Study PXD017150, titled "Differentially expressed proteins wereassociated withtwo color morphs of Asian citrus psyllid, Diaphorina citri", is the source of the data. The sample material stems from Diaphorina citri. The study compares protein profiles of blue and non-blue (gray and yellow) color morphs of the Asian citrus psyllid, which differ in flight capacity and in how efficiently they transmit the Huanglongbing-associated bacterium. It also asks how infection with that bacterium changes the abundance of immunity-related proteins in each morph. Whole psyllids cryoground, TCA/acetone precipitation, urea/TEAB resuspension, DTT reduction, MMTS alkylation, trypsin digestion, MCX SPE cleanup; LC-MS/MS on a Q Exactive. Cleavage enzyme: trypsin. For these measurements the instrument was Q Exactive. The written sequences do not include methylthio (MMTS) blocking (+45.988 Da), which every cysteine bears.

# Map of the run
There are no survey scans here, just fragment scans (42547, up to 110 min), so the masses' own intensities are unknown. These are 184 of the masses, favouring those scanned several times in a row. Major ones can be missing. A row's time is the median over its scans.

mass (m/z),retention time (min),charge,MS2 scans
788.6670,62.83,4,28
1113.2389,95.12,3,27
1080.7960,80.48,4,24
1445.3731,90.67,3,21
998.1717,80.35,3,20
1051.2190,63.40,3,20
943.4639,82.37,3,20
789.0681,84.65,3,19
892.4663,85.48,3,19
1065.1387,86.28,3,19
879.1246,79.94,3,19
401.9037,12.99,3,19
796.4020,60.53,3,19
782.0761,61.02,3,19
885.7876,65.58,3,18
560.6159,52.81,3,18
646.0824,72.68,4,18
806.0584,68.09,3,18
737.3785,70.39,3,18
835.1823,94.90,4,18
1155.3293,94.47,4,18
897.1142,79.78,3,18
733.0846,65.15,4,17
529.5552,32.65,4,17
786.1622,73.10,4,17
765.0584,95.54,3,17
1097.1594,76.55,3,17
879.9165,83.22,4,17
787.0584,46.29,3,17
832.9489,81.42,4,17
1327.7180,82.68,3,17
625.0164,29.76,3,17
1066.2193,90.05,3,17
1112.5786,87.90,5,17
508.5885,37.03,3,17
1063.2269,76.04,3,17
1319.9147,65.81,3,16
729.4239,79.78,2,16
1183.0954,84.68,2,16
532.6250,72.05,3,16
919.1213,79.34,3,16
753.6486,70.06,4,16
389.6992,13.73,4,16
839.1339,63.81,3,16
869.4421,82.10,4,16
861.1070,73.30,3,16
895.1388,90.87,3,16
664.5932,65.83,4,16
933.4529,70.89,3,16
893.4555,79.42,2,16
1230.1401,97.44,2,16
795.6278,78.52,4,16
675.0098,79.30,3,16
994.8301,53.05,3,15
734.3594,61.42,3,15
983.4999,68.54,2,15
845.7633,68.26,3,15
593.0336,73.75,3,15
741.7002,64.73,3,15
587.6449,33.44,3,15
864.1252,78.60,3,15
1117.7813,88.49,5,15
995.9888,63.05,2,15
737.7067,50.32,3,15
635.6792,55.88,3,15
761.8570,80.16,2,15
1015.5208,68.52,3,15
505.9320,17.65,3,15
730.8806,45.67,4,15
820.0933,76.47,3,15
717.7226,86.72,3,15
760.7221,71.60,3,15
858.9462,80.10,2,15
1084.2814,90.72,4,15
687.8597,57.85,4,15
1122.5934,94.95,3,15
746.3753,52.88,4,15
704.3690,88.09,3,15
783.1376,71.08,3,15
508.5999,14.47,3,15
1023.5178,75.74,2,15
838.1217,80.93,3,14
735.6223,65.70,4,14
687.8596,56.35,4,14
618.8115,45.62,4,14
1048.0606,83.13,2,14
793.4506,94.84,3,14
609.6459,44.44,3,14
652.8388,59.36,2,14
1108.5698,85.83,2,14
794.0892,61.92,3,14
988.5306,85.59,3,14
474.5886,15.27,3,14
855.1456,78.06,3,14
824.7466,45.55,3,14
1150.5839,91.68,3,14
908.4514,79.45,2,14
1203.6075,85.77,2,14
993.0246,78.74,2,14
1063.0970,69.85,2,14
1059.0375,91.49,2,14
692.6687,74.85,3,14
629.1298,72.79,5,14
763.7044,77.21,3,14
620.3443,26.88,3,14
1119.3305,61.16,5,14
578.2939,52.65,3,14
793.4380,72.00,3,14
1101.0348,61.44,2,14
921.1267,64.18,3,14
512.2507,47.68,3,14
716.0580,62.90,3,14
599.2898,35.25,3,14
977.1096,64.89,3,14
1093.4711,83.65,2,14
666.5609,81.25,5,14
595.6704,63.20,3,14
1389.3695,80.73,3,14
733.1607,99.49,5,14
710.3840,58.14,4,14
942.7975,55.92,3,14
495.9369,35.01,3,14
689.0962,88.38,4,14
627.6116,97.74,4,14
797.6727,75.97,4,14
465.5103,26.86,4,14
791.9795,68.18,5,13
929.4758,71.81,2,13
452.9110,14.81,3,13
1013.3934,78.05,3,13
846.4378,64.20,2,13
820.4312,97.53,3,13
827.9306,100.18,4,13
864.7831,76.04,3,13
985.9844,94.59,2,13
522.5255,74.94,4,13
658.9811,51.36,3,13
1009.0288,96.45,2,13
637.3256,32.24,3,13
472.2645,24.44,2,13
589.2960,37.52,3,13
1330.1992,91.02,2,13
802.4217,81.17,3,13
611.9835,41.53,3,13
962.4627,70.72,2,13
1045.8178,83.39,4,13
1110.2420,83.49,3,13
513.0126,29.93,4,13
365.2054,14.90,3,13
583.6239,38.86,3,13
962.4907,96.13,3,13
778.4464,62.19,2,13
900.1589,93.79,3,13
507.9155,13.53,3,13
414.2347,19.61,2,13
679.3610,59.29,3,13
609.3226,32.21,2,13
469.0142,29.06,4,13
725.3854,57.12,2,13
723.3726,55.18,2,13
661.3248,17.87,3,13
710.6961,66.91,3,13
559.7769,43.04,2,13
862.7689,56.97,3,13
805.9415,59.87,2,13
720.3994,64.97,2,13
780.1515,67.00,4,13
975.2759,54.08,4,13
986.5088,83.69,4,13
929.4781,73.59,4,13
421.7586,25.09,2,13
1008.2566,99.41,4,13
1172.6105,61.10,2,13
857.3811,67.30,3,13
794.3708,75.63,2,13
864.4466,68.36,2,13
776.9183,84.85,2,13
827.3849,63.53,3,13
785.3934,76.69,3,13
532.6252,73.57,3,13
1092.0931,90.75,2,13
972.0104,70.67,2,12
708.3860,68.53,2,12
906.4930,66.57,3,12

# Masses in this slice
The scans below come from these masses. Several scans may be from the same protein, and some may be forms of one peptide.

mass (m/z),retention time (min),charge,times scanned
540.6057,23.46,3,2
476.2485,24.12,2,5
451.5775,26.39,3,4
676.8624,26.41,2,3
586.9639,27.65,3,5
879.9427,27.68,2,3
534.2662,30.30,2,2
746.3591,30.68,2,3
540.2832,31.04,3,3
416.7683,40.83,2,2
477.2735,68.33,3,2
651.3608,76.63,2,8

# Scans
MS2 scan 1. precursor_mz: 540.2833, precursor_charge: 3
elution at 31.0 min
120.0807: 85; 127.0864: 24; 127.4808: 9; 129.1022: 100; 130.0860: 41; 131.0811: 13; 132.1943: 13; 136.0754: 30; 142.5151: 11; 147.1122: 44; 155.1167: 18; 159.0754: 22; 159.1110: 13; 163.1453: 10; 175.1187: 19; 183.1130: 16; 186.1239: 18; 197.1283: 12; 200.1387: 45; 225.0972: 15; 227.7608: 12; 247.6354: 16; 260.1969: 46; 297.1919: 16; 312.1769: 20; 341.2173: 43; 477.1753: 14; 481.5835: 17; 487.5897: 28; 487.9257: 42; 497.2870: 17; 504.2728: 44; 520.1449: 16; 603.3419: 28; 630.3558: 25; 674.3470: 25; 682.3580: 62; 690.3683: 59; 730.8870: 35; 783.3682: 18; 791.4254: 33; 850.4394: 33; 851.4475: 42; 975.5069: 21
Candidate: TGPPAKEFTSVDEIK (prob. 99%)
Source protein: protein disulfide-isomerase (LOC103513227, A0A3Q0J1D0)
Identified fragments: 129.1022 y1-18, 120.0807 Imm-F, 682.3580 y12^2, 690.3683 y6, 260.1969 y2, 200.1387 int(AK), 147.1122 y1, 504.2728 y4, 487.9257 y13^3 isotope, 130.0860 y1-17, 730.8870 y13^2, 791.4254 y7, 487.5897 y13^3, 603.3419 y5, 159.0754 b2, 297.1919 int(PAK), 131.0811 a2

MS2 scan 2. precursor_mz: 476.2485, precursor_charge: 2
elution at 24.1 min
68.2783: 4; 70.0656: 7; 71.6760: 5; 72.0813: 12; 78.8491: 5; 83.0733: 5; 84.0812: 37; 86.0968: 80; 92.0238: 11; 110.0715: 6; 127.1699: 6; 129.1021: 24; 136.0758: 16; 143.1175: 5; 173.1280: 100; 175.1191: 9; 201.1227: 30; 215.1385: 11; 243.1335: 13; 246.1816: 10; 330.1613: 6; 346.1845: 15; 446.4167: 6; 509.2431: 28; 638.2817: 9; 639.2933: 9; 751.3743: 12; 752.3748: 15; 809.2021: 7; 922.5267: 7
Candidate: SIIEYGGGR (prob. 99%)
Source protein: protein disulfide-isomerase (LOC103513227, A0A3Q0J1D0)
Identified fragments: 173.1280 a2, 86.0968 Imm-L/I, 201.1227 b2, 509.2431 y5, 136.0758 Imm-Y, 346.1845 y4, 243.1335 int(IE), 751.3743 y7, 215.1385 int(IE-28), 638.2817 y6, 175.1191 y1

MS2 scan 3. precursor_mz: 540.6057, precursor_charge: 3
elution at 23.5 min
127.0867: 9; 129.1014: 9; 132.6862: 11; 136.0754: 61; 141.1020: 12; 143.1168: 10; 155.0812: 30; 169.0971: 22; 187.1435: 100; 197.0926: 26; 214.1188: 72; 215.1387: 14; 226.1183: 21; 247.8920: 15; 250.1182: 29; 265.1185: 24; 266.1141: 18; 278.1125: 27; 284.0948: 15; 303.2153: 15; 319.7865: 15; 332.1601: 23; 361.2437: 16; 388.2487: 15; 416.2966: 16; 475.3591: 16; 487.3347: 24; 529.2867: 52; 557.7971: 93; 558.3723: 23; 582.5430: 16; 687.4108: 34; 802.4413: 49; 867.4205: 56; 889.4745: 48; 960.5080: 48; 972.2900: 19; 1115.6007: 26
Candidate: VNYEGPASDEAALRK (prob. 99%)
Source protein: protein disulfide-isomerase (LOC103513227, A0A3Q0J1D0)
Identified fragments: 557.7971 y11^2, 214.1188 b2, 136.0754 Imm-Y, 529.2867 y10^2, 802.4413 y7, 960.5080 y9, 889.4745 y8, 687.4108 y6, 155.0812 int(GP), 250.1182 int(NY-28), 278.1125 int(NY), 197.0926 b2-17, 487.3347 y4, 558.3723 y5, 169.0971 int(PA), 226.1183 int(GPA), 416.2966 y3, 303.2153 y2, 141.1020 int(PA-28), 127.0867 int(GP-28), 129.1014 y1-18

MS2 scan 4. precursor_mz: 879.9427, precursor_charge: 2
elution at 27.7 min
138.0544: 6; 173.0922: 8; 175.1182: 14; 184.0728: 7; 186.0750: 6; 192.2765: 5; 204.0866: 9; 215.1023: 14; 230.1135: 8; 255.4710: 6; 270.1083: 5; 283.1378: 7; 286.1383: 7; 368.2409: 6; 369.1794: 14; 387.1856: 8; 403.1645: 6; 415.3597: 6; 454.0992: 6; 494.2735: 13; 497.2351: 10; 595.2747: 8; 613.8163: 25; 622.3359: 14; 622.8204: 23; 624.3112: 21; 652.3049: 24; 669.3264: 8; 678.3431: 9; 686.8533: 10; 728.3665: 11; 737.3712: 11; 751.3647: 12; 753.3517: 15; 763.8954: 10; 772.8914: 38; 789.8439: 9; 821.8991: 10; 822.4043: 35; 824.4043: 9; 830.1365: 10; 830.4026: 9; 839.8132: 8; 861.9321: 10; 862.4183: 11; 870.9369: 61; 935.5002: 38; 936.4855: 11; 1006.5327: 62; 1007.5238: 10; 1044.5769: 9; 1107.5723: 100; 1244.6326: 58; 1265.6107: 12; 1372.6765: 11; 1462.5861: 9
Candidate: VDATQHTALAEQYGVR (prob. 99%)
Source protein: protein disulfide-isomerase (LOC103513227, A0A3Q0J1D0)
Identified fragments: 1107.5723 y10, 1006.5327 y9, 870.9369 prec-18^2, 1244.6326 y11, 935.5002 y8, 772.8914 y14^2, 822.4043 y7, 613.8163 y11-18^2, 652.3049 b6, 622.8204 y11^2, 624.3112 b12-18^2, 753.3517 b7, 622.3359 y5, 369.1794 b4-18, 175.1182 y1, 215.1023 b2, 494.2735 y4, 751.3647 y6, 1265.6107 b12, 728.3665 y13-18^2, 1372.6765 y12, 737.3712 y13^2, 821.8991 y15-17^2, 686.8533 y12^2, 763.8954 y14-18^2, 497.2351 b5-18, 678.3431 y12-17^2, 830.4026 y15^2, 387.1856 b4, 173.0922 int(AT), 230.1135 int(TQ), 286.1383 b3

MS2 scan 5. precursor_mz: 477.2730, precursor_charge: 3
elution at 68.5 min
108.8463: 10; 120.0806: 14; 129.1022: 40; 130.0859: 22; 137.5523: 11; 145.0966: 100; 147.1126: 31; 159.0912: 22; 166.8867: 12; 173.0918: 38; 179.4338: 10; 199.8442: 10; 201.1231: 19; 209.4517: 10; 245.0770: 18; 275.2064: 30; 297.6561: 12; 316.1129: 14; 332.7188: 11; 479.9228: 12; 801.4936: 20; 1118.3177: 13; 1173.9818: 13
Candidate: TAEDIVNWLLKK (prob. 90%)
Source protein: protein disulfide-isomerase (LOC103513227, A0A3Q0J1D0)
Identified fragments: 145.0966 a2, 129.1022 y1-18, 173.0918 b2, 147.1126 y1, 275.2064 y2, 159.0912 Imm-W, 130.0859 y1-17, 801.4936 y6, 245.0770 int(ED), 316.1129 int(AED)

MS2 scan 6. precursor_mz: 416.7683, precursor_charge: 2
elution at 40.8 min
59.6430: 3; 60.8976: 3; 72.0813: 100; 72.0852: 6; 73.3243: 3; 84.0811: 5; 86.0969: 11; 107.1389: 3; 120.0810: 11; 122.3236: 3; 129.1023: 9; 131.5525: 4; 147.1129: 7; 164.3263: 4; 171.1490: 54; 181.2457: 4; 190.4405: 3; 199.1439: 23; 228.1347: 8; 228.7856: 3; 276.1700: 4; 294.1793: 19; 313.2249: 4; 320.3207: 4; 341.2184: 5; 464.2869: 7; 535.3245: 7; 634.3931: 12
Candidate: VVVAGLFK (prob. 99%)
Source protein: protein disulfide-isomerase (LOC103513227, A0A3Q0J1D0)
Identified fragments: 72.0813 Imm-V, 171.1490 a2, 199.1439 b2, 294.1793 y2, 634.3931 y6, 86.0969 Imm-L/I, 120.0810 Imm-F, 129.1023 y1-18, 228.1347 int(VAG), 535.3245 y5, 464.2869 y4, 147.1129 y1, 84.0811 Imm-K-17, 341.2184 int(VAGL), 276.1700 y2-18

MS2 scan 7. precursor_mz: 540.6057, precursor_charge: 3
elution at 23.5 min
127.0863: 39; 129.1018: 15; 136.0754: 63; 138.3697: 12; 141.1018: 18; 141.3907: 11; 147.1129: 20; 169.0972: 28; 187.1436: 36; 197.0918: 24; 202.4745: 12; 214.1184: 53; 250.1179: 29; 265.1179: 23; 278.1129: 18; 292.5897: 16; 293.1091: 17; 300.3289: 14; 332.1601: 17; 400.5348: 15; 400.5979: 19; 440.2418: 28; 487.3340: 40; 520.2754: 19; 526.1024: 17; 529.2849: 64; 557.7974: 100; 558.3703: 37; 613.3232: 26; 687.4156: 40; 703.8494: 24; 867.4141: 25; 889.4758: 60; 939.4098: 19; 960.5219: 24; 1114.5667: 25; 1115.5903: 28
Same precursor as scan 3 and at about the same time. Recurring here: that scan's b2, y4, y5, y6, y8, y9, y10^2 and y11^2.
Candidate: VNYEGPASDEAALRK (prob. 99%)
Source protein: protein disulfide-isomerase (LOC103513227, A0A3Q0J1D0)
Identified fragments: 557.7974 y11^2, 529.2849 y10^2, 136.0754 Imm-Y, 889.4758 y8, 214.1184 b2, 487.3340 y4, 687.4156 y6, 558.3703 y5, 250.1179 int(NY-28), 169.0972 int(PA), 197.0918 b2-17, 960.5219 y9, 703.8494 y13^2, 147.1129 y1, 520.2754 y10-18^2, 278.1129 int(NY), 141.1018 int(PA-28), 129.1018 y1-18

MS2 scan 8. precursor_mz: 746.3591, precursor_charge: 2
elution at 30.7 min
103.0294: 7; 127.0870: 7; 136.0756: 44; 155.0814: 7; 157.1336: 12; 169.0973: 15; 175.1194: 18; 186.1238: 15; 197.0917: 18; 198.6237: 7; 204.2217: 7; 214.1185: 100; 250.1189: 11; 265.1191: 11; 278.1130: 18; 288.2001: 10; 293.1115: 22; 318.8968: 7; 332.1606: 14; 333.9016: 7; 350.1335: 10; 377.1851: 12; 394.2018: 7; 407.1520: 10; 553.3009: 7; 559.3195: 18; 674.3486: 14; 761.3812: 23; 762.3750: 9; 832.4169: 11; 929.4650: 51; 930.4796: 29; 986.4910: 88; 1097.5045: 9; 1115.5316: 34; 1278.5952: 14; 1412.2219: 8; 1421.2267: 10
Relative to scan 3, this peptide measures about 128.09 Da lighter. The peaks in common include scan 3's b2. Moved by the same mass: that scan's y2 to 175.1194 (y1 here), y3 to 288.2001 (y2 here), y6 to 559.3195 (y5 here), y7 to 674.3486 (y6 here), y8 to 761.3812 (y7 here).
Candidate: VNYEGPASDEAALR (prob. 99%)
Source protein: protein disulfide-isomerase (LOC103513227, A0A3Q0J1D0)
Identified fragments: 214.1185 b2, 986.4910 y10, 929.4650 y9, 136.0756 Imm-Y, 1115.5316 y11, 761.3812 y7, 293.1115 int(YE), 559.3195 y5, 175.1194 y1, 197.0917 b2-17, 278.1130 int(NY), 169.0973 int(PA), 186.1238 a2, 674.3486 y6, 1278.5952 y12, 377.1851 b3, 832.4169 y8, 265.1191 int(YE-28), 250.1189 int(NY-28), 350.1335 int(YEG), 288.2001 y2, 127.0870 int(GP-28), 155.0814 int(GP)

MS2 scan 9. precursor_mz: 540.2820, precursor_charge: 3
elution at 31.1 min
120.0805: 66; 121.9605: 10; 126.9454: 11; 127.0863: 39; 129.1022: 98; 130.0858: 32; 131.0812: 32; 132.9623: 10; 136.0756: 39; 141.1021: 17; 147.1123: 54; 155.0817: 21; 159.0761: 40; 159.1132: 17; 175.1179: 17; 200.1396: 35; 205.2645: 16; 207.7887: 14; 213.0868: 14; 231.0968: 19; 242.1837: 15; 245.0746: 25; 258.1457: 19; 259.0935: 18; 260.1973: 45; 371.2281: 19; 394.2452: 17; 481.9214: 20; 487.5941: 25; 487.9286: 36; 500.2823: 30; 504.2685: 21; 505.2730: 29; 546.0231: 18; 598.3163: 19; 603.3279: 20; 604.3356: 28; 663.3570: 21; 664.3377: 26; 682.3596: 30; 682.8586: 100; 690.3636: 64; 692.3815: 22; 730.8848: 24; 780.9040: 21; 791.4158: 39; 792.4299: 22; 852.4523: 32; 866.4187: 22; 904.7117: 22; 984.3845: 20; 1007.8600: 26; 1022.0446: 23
The same precursor as scan 1 and at about the same time. The peaks in common include that scan's y2, y4, y5, y6, y7, y12^2, y13^2 and y13^3.
Candidate: TGPPAKEFTSVDEIK (prob. 99%)
Source protein: protein disulfide-isomerase (LOC103513227, A0A3Q0J1D0)
Identified fragments: 129.1022 y1-18, 120.0805 Imm-F, 690.3636 y6, 147.1123 y1, 260.1973 y2, 159.0761 b2, 791.4158 y7, 487.9286 y13^3 isotope, 131.0812 a2, 130.0858 y1-17, 682.3596 y12^2, 664.3377 b7-17, 487.5941 y13^3, 730.8848 y13^2, 663.3570 b7-18, 504.2685 y4, 603.3279 y5, 598.3163 y10^2, 371.2281 y3-18, 394.2452 int(PPAK)

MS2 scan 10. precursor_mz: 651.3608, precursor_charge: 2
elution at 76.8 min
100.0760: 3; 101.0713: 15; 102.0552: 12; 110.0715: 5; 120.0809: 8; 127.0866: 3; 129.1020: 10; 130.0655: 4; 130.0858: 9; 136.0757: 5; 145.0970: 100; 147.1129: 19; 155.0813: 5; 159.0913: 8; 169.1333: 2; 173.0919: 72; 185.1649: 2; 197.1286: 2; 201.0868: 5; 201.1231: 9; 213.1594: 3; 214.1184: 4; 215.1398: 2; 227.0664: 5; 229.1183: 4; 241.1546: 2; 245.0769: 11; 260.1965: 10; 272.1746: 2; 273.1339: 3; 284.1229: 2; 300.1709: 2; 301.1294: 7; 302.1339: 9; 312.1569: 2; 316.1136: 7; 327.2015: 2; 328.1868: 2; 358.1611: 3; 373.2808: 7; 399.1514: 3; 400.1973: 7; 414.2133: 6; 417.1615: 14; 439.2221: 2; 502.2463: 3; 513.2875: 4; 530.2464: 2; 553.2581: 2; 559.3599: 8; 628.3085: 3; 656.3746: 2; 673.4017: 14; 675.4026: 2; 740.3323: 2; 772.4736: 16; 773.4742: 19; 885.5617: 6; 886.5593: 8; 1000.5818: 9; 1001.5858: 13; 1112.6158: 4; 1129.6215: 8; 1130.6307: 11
Relative to scan 5, this peptide measures about 128.09 Da lighter. Recurring here: scan 5's b2 and y1. Shifted by that mass: that scan's y6 to 673.4017 (y5 here).
Candidate: TAEDIVNWLLK (prob. 99%)
Source protein: protein disulfide-isomerase (LOC103513227, A0A3Q0J1D0)
Identified fragments: 145.0970 a2, 173.0919 b2, 147.1129 y1, 772.4736 y6, 417.1615 b4, 673.4017 y5, 102.0552 Imm-E, 1130.6307 y9 isotope, 245.0769 int(ED), 260.1965 y2, 129.1020 y1-18, 201.1231 int(DI-28), 302.1339 b3, 1000.5818 y8, 130.0858 y1-17, 1129.6215 y9, 559.3599 y4, 159.0913 Imm-W, 373.2808 y3, 301.1294 int(NW), 400.1973 int(VNW), 316.1136 int(AED), 414.2133 int(NWL), 885.5617 y7, 201.0868 int(AE), 227.0664 int(ED-18), 155.0813 b2-18, 214.1184 int(VN), 229.1183 int(DI), 358.1611 int(EDI), 399.1514 b4-18, 213.1594 int(IV), 273.1339 int(NW-28), 327.2015 int(IVN), 284.1229 b3-18, 300.1709 int(WL), 328.1868 int(DIV), 272.1746 int(WL-28), 185.1649 int(IV-28), 530.2464 b5, 656.3746 y5-17

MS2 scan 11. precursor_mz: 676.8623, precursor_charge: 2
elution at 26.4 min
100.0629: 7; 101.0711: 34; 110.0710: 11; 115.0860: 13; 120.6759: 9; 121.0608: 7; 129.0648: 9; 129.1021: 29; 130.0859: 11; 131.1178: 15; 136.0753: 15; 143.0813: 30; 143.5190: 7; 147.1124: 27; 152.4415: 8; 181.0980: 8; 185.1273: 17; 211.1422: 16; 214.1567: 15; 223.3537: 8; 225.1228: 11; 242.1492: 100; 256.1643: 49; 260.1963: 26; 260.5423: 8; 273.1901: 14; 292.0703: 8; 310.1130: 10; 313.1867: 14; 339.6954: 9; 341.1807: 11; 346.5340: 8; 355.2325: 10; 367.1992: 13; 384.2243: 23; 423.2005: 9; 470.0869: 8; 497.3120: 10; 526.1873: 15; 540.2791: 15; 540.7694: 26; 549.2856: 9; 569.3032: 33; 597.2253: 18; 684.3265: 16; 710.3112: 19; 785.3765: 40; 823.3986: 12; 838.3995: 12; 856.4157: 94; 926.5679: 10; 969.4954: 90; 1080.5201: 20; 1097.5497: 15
Candidate: AALQLATDGHDIK (prob. 99%)
Source protein: protein disulfide-isomerase (LOC103513227, A0A3Q0J1D0)
Identified fragments: 242.1492 int(LQ), 856.4157 y8, 969.4954 y9, 256.1643 b3, 785.3765 y7, 101.0711 Imm-Q, 569.3032 y5, 143.0813 b2, 129.1021 y1-18, 147.1124 y1, 540.7694 y10-17^2, 260.1963 y2, 384.2243 b4, 1080.5201 y10-17, 185.1273 int(AL), 684.3265 y6, 214.1567 int(LQ-28), 540.2791 y10-18^2, 1097.5497 y10, 313.1867 int(ALQ), 367.1992 b4-17, 115.0860 a2, 838.3995 y8-18, 110.0710 Imm-H, 130.0859 y1-17, 497.3120 b5, 310.1130 int(DGH), 355.2325 int(LQL), 549.2856 y10^2, 423.2005 int(GHDI)

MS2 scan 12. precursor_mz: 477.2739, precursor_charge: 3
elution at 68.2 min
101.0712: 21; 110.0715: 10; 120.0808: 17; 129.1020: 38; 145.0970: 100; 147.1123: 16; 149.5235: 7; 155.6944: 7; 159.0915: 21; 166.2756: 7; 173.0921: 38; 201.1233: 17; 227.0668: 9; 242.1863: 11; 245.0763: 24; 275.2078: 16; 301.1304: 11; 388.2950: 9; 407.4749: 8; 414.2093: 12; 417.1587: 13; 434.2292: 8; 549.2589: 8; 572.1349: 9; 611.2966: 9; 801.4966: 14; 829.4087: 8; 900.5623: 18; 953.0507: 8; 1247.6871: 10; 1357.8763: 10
The same precursor as scan 5 and at about the same time. The peaks in common include that scan's b2, y1, y2 and y6.
Candidate: TAEDIVNWLLKK (prob. 99%)
Source protein: protein disulfide-isomerase (LOC103513227, A0A3Q0J1D0)
Identified fragments: 145.0970 a2, 173.0921 b2, 129.1020 y1-18, 245.0763 int(ED), 159.0915 Imm-W, 900.5623 y7, 275.2078 y2, 147.1123 y1, 801.4966 y6, 417.1587 b4, 242.1863 int(LK), 301.1304 int(NW), 611.2966 b6-18, 227.0668 int(ED-18), 388.2950 y3

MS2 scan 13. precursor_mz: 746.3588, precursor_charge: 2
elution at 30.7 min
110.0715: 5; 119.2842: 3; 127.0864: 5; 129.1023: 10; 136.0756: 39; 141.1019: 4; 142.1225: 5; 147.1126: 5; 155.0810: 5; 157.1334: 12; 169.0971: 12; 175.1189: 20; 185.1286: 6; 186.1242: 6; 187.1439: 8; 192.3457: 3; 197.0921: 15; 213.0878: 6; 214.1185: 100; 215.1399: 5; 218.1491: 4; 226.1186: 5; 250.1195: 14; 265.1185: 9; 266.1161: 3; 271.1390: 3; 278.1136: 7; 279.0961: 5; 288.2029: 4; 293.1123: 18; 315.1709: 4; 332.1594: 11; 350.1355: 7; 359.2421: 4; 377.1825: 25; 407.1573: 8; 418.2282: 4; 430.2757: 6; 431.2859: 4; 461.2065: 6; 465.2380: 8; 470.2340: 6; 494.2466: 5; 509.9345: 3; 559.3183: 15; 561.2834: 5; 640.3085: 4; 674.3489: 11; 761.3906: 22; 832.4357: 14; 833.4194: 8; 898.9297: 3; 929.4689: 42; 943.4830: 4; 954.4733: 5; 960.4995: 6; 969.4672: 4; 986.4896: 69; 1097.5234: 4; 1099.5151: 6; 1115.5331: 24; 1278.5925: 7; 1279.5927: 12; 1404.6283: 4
The same precursor as scan 8 and at about the same time. Recurring here: that scan's y1, y2, y5, y6, y9, y10, y11 and y12.
Candidate: VNYEGPASDEAALR (prob. 99%)
Source protein: protein disulfide-isomerase (LOC103513227, A0A3Q0J1D0)
Identified fragments: 214.1185 b2, 986.4896 y10, 929.4689 y9, 136.0756 Imm-Y, 377.1825 b3, 1115.5331 y11, 175.1189 y1, 293.1123 int(YE), 559.3183 y5, 197.0921 b2-17, 250.1195 int(NY-28), 169.0971 int(PA), 157.1334 int(AL-28), 674.3489 y6, 265.1185 int(YE-28), 407.1573 int(NYE), 465.2380 y9^2, 350.1355 int(YEG), 1278.5925 y12, 278.1136 int(NY), 185.1286 int(AL), 430.2757 y4, 186.1242 a2, 226.1186 int(GPA), 127.0864 int(GP-28), 155.0810 int(GP), 1097.5234 y11-18, 288.2029 y2, 969.4672 y10-17, 359.2421 y3, 141.1019 int(PA-28)

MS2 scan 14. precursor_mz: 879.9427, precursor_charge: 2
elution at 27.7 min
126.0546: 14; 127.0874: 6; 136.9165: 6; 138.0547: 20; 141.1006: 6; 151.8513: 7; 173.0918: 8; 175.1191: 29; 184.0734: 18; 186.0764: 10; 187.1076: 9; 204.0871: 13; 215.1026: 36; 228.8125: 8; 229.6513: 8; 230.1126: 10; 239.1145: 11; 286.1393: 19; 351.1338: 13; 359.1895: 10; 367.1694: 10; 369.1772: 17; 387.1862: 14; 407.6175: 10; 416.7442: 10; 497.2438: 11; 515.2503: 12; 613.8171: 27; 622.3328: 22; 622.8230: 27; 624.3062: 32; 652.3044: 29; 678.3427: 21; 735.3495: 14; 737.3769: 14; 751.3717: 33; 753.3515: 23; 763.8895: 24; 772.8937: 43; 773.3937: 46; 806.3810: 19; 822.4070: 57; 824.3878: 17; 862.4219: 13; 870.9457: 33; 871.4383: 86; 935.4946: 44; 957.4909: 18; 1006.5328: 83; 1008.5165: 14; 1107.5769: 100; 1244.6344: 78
The same precursor as scan 4 and at about the same time. The peaks in common include scan 4's y7, y8, y9, y10, y11, y11^2, y13^2 and y14^2.
Candidate: VDATQHTALAEQYGVR (prob. 99%)
Source protein: protein disulfide-isomerase (LOC103513227, A0A3Q0J1D0)
Identified fragments: 1107.5769 y10, 1006.5328 y9, 1244.6344 y11, 822.4070 y7, 773.3937 y14^2 isotope, 935.4946 y8, 772.8937 y14^2, 215.1026 b2, 751.3717 y6, 624.3062 b12-18^2, 652.3044 b6, 175.1191 y1, 613.8171 y11-18^2, 622.8230 y11^2, 763.8895 y14-18^2, 753.3515 b7, 622.3328 y5, 678.3427 y12-17^2, 806.3810 b8-18, 286.1393 b3, 824.3878 b8, 369.1772 b4-18, 387.1862 b4, 737.3769 y13^2, 1008.5165 b10, 515.2503 b5, 239.1145 int(HT), 359.1895 a4, 367.1694 int(TQH), 230.1126 int(TQ), 187.1076 a2, 173.0918 int(AT)

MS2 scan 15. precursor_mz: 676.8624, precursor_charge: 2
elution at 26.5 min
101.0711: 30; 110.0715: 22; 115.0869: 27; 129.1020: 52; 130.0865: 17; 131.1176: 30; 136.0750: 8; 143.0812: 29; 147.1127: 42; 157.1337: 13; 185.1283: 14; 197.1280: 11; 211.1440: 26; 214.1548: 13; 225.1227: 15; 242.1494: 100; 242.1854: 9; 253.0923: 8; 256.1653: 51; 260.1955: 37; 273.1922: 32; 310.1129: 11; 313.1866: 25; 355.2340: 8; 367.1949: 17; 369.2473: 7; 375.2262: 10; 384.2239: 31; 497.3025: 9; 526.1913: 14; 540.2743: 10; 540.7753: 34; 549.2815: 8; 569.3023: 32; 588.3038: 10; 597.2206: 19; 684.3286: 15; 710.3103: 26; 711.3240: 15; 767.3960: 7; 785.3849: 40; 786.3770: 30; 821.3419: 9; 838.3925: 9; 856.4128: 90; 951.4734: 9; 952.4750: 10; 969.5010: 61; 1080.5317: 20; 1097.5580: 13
The same precursor as scan 11 and at about the same time. Shared peaks include scan 11's y2, y5, y6, y7, y8, y9, y10 and y10^2.
Candidate: AALQLATDGHDIK (prob. 99%)
Source protein: protein disulfide-isomerase (LOC103513227, A0A3Q0J1D0)
Identified fragments: 242.1494 int(LQ), 856.4128 y8, 969.5010 y9, 129.1020 y1-18, 256.1653 b3, 147.1127 y1, 785.3849 y7, 260.1955 y2, 540.7753 y10-17^2, 569.3023 y5, 384.2239 b4, 101.0711 Imm-Q, 143.0812 b2, 115.0869 a2, 313.1866 int(ALQ), 110.0715 Imm-H, 1080.5317 y10-17, 367.1949 b4-17, 130.0865 y1-17, 684.3286 y6, 185.1283 int(AL), 214.1548 int(LQ-28), 1097.5580 y10, 157.1337 int(AL-28), 310.1129 int(DGH), 540.2743 y10-18^2, 952.4750 y9-17, 375.2262 y3, 242.1854 y2-18, 838.3925 y8-18, 497.3025 b5, 549.2815 y10^2, 253.0923 int(HD), 355.2340 int(LQL), 767.3960 b8-17

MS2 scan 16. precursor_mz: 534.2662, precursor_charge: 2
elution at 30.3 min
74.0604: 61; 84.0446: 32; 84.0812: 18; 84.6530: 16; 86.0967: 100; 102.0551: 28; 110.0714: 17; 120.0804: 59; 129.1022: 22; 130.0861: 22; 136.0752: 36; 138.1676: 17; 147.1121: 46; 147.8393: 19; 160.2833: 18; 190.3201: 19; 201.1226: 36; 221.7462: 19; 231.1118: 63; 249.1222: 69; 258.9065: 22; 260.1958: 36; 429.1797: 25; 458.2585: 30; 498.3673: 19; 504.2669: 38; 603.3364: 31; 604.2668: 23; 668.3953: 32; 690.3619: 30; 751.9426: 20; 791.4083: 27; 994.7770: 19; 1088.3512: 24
Against scan 9, the neutral mass is about 551.31 Da lighter. Shared peaks include that scan's y1, y2, y4, y5, y6 and y7.
Candidate: EFTSVDEIK (prob. 99%)
Source protein: protein disulfide-isomerase (LOC103513227, A0A3Q0J1D0)
Identified fragments: 86.0967 Imm-L/I, 249.1222 a2, 74.0604 Imm-T, 120.0804 Imm-F, 147.1121 y1, 504.2669 y4, 260.1958 y2, 84.0446 Imm-E-18, 603.3364 y5, 690.3619 y6, 102.0551 a1, 791.4083 y7, 130.0861 y1-17, 129.1022 y1-18, 84.0812 Imm-K-17

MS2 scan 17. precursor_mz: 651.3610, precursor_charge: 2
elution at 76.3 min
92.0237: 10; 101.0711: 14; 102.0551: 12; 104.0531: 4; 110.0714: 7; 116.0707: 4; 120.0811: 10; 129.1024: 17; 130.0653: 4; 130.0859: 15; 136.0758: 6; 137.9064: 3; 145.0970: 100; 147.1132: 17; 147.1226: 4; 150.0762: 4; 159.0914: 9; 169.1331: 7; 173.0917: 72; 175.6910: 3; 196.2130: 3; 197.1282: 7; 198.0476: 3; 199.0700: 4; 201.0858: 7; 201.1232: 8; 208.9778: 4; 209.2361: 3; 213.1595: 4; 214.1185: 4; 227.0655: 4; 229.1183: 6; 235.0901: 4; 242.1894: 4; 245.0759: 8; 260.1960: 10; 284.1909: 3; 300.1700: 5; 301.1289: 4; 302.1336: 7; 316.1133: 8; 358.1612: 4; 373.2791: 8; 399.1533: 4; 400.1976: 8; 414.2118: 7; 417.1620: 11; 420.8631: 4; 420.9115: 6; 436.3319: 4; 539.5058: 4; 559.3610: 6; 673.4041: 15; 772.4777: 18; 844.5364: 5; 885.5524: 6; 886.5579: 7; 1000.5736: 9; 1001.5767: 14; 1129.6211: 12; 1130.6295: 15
Same precursor as scan 10. Recurring here: that scan's y2, y3, y4, y5, y6, y7, y8 and y9.
Candidate: TAEDIVNWLLK (prob. 99%)
Source protein: protein disulfide-isomerase (LOC103513227, A0A3Q0J1D0)
Identified fragments: 145.0970 a2, 173.0917 b2, 772.4777 y6, 129.1024 y1-18, 147.1132 y1, 1130.6295 y9 isotope, 130.0859 y1-17, 673.4041 y5, 1129.6211 y9, 102.0551 Imm-E, 417.1620 b4, 260.1960 y2, 159.0914 Imm-W, 1000.5736 y8, 373.2791 y3, 245.0759 int(ED), 400.1976 int(VNW), 316.1133 int(AED), 201.1232 int(DI-28), 201.0858 int(AE), 414.2118 int(NWL), 302.1336 b3, 885.5524 y7, 229.1183 int(DI), 559.3610 y4, 300.1700 int(WL), 301.1289 int(NW), 213.1595 int(IV), 358.1612 int(EDI), 399.1533 b4-18, 227.0655 int(ED-18), 214.1185 int(VN)

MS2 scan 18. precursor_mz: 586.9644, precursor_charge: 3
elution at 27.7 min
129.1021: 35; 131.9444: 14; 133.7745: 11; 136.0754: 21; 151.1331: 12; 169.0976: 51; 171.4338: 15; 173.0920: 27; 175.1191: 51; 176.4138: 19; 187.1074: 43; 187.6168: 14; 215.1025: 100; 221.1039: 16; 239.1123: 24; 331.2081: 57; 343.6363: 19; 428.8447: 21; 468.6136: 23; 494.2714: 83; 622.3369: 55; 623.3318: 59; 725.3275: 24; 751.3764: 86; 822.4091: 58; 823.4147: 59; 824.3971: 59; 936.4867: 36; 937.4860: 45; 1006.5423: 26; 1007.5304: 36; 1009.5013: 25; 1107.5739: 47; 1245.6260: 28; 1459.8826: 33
The same neutral mass as scan 4, at another charge and at about the same time. Shared peaks include scan 4's b2, y1, y4, y5, y6, y7, y9 and y10.
Candidate: VDATQHTALAEQYGVR (prob. 99%)
Source protein: protein disulfide-isomerase (LOC103513227, A0A3Q0J1D0)
Identified fragments: 215.1025 b2, 751.3764 y6, 494.2714 y4, 823.4147 y7 isotope, 824.3971 b8, 822.4091 y7, 331.2081 y3, 622.3369 y5, 175.1191 y1, 1107.5739 y10, 937.4860 b9, 187.1074 a2, 173.0920 int(AT), 1006.5423 y9, 239.1123 int(HT), 136.0754 Imm-Y, 221.1039 int(HT-18)

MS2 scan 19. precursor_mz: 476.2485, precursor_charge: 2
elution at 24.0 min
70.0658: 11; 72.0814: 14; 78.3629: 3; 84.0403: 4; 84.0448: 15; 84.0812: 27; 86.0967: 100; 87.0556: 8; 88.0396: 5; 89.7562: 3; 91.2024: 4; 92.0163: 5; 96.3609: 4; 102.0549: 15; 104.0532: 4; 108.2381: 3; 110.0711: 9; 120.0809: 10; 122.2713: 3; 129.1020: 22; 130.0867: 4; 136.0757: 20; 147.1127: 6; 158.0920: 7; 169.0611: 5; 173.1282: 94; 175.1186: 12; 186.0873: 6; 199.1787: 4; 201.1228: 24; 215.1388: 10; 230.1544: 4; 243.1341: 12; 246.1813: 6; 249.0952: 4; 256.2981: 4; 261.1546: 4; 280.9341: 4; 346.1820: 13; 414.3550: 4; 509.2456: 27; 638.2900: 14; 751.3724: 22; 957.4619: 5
The same precursor as scan 2 and at about the same time. The peaks in common include scan 2's b2, y1, y4, y5, y6 and y7.
Candidate: SIIEYGGGR (prob. 99%)
Source protein: protein disulfide-isomerase (LOC103513227, A0A3Q0J1D0)
Identified fragments: 86.0967 Imm-L/I, 173.1282 a2, 509.2456 y5, 201.1228 b2, 751.3724 y7, 136.0757 Imm-Y, 102.0549 Imm-E, 84.0448 Imm-E-18, 638.2900 y6, 346.1820 y4, 243.1341 int(IE), 175.1186 y1, 215.1388 int(IE-28), 158.0920 y1-17

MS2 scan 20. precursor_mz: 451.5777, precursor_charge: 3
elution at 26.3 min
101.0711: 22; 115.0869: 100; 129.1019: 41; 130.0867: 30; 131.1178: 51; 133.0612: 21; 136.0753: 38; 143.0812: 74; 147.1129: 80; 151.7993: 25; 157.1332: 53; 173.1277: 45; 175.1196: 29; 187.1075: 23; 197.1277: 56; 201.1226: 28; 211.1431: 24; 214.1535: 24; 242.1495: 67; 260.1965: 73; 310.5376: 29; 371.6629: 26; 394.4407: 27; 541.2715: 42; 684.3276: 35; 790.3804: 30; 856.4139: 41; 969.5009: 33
Same neutral mass as scan 15, at another charge and at about the same time. Shared peaks include scan 15's b2, y1, y2, y6, y8 and y9.
Candidate: AALQLATDGHDIK (prob. 99%)
Source protein: protein disulfide-isomerase (LOC103513227, A0A3Q0J1D0)
Identified fragments: 115.0869 a2, 147.1129 y1, 143.0812 b2, 260.1965 y2, 129.1019 y1-18, 856.4139 y8, 684.3276 y6, 969.5009 y9, 130.0867 y1-17, 101.0711 Imm-Q

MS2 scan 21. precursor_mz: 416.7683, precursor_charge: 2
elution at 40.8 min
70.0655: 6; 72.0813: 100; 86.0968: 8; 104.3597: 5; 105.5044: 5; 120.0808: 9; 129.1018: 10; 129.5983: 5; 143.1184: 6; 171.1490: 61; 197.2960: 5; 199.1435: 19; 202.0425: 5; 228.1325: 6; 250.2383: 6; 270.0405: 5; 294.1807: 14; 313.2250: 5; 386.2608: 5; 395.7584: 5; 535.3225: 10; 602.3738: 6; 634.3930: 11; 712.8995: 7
The same precursor as scan 6 and at about the same time. Recurring here: scan 6's b2, y2, y5 and y6.
Candidate: VVVAGLFK (prob. 90%)
Source protein: protein disulfide-isomerase (LOC103513227, A0A3Q0J1D0)
Identified fragments: 72.0813 Imm-V, 171.1490 a2, 199.1435 b2, 294.1807 y2, 634.3930 y6, 129.1018 y1-18, 535.3225 y5, 120.0808 Imm-F, 86.0968 Imm-L/I, 228.1325 int(VAG)

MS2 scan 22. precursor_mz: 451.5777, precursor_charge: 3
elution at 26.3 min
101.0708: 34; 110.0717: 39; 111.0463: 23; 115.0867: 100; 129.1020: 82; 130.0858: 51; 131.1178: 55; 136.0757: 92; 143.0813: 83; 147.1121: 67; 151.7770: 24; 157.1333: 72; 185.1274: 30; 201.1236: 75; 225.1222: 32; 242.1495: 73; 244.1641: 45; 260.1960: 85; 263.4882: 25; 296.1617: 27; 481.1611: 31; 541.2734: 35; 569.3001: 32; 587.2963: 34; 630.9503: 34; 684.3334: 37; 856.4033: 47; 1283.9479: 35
Same precursor as scan 20 and at about the same time. The peaks in common include scan 20's b2, y1, y2, y6 and y8.
Candidate: AALQLATDGHDIK (prob. 99%)
Source protein: protein disulfide-isomerase (LOC103513227, A0A3Q0J1D0)
Identified fragments: 115.0867 a2, 260.1960 y2, 143.0813 b2, 129.1020 y1-18, 147.1121 y1, 130.0858 y1-17, 856.4033 y8, 110.0717 Imm-H, 684.3334 y6, 101.0708 Imm-Q, 569.3001 y5

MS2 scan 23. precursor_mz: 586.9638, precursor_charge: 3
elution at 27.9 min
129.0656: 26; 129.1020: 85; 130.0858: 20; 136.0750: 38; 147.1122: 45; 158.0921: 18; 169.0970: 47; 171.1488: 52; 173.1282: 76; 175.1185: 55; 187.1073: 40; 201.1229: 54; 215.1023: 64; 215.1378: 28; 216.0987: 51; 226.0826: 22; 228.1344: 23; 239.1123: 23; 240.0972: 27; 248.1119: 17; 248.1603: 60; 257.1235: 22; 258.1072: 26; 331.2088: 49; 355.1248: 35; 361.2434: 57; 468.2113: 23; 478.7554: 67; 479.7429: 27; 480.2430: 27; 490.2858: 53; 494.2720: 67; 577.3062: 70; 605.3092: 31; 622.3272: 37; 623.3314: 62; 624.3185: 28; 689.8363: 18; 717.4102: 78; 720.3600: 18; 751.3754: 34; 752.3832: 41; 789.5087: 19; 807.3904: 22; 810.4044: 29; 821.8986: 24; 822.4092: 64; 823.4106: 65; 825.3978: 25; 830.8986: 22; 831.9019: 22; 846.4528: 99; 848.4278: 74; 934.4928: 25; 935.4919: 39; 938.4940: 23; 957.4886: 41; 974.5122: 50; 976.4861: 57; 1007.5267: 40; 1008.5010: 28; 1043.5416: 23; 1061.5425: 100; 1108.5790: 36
Same neutral mass as scan 4, in a different charge state and at about the same time. Recurring here: scan 4's b2, y1, y4, y5, y6, y7 and y8.
Candidate: VDATQHTALAEQYGVR (prob. 99%)
Source protein: protein disulfide-isomerase (LOC103513227, A0A3Q0J1D0)
Identified fragments: 494.2720 y4, 823.4106 y7 isotope, 822.4092 y7, 215.1023 b2, 175.1185 y1, 331.2088 y3, 187.1073 a2, 935.4919 y8, 136.0750 Imm-Y, 622.3272 y5, 751.3754 y6, 605.3092 y5-17, 1008.5010 b10, 821.8986 y15-17^2, 158.0921 y1-17

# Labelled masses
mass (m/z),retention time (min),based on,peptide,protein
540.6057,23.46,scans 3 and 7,VNYEGPASDEAALRK,protein disulfide-isomerase (A0A3Q0J1D0)
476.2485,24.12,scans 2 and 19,SIIEYGGGR,protein disulfide-isomerase (A0A3Q0J1D0)
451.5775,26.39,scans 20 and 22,AALQLATDGHDIK,protein disulfide-isomerase (A0A3Q0J1D0)
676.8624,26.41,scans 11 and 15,AALQLATDGHDIK,protein disulfide-isomerase (A0A3Q0J1D0)
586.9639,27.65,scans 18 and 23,VDATQHTALAEQYGVR,protein disulfide-isomerase (A0A3Q0J1D0)
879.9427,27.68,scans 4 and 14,VDATQHTALAEQYGVR,protein disulfide-isomerase (A0A3Q0J1D0)
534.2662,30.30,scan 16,EFTSVDEIK,protein disulfide-isomerase (A0A3Q0J1D0)
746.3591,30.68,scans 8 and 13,VNYEGPASDEAALR,protein disulfide-isomerase (A0A3Q0J1D0)
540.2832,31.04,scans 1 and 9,TGPPAKEFTSVDEIK,protein disulfide-isomerase (A0A3Q0J1D0)
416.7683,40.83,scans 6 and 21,VVVAGLFK,protein disulfide-isomerase (A0A3Q0J1D0)
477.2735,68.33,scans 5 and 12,TAEDIVNWLLKK,protein disulfide-isomerase (A0A3Q0J1D0)
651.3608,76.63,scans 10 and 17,TAEDIVNWLLK,protein disulfide-isomerase (A0A3Q0J1D0)

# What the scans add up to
- Scans 1, 2, 3, 4, 5, 6, 7, 8, 9, 10, 11, 12, 13, 14, 15, 16, 17, 18, 19, 20, 21, 22 and 23: 10 peptides of protein disulfide-isomerase (LOC103513227, A0A3Q0J1D0). These scans cover residues 67-79, 83-98, 110-145, 153-160 and 212-226 of its 287 residues.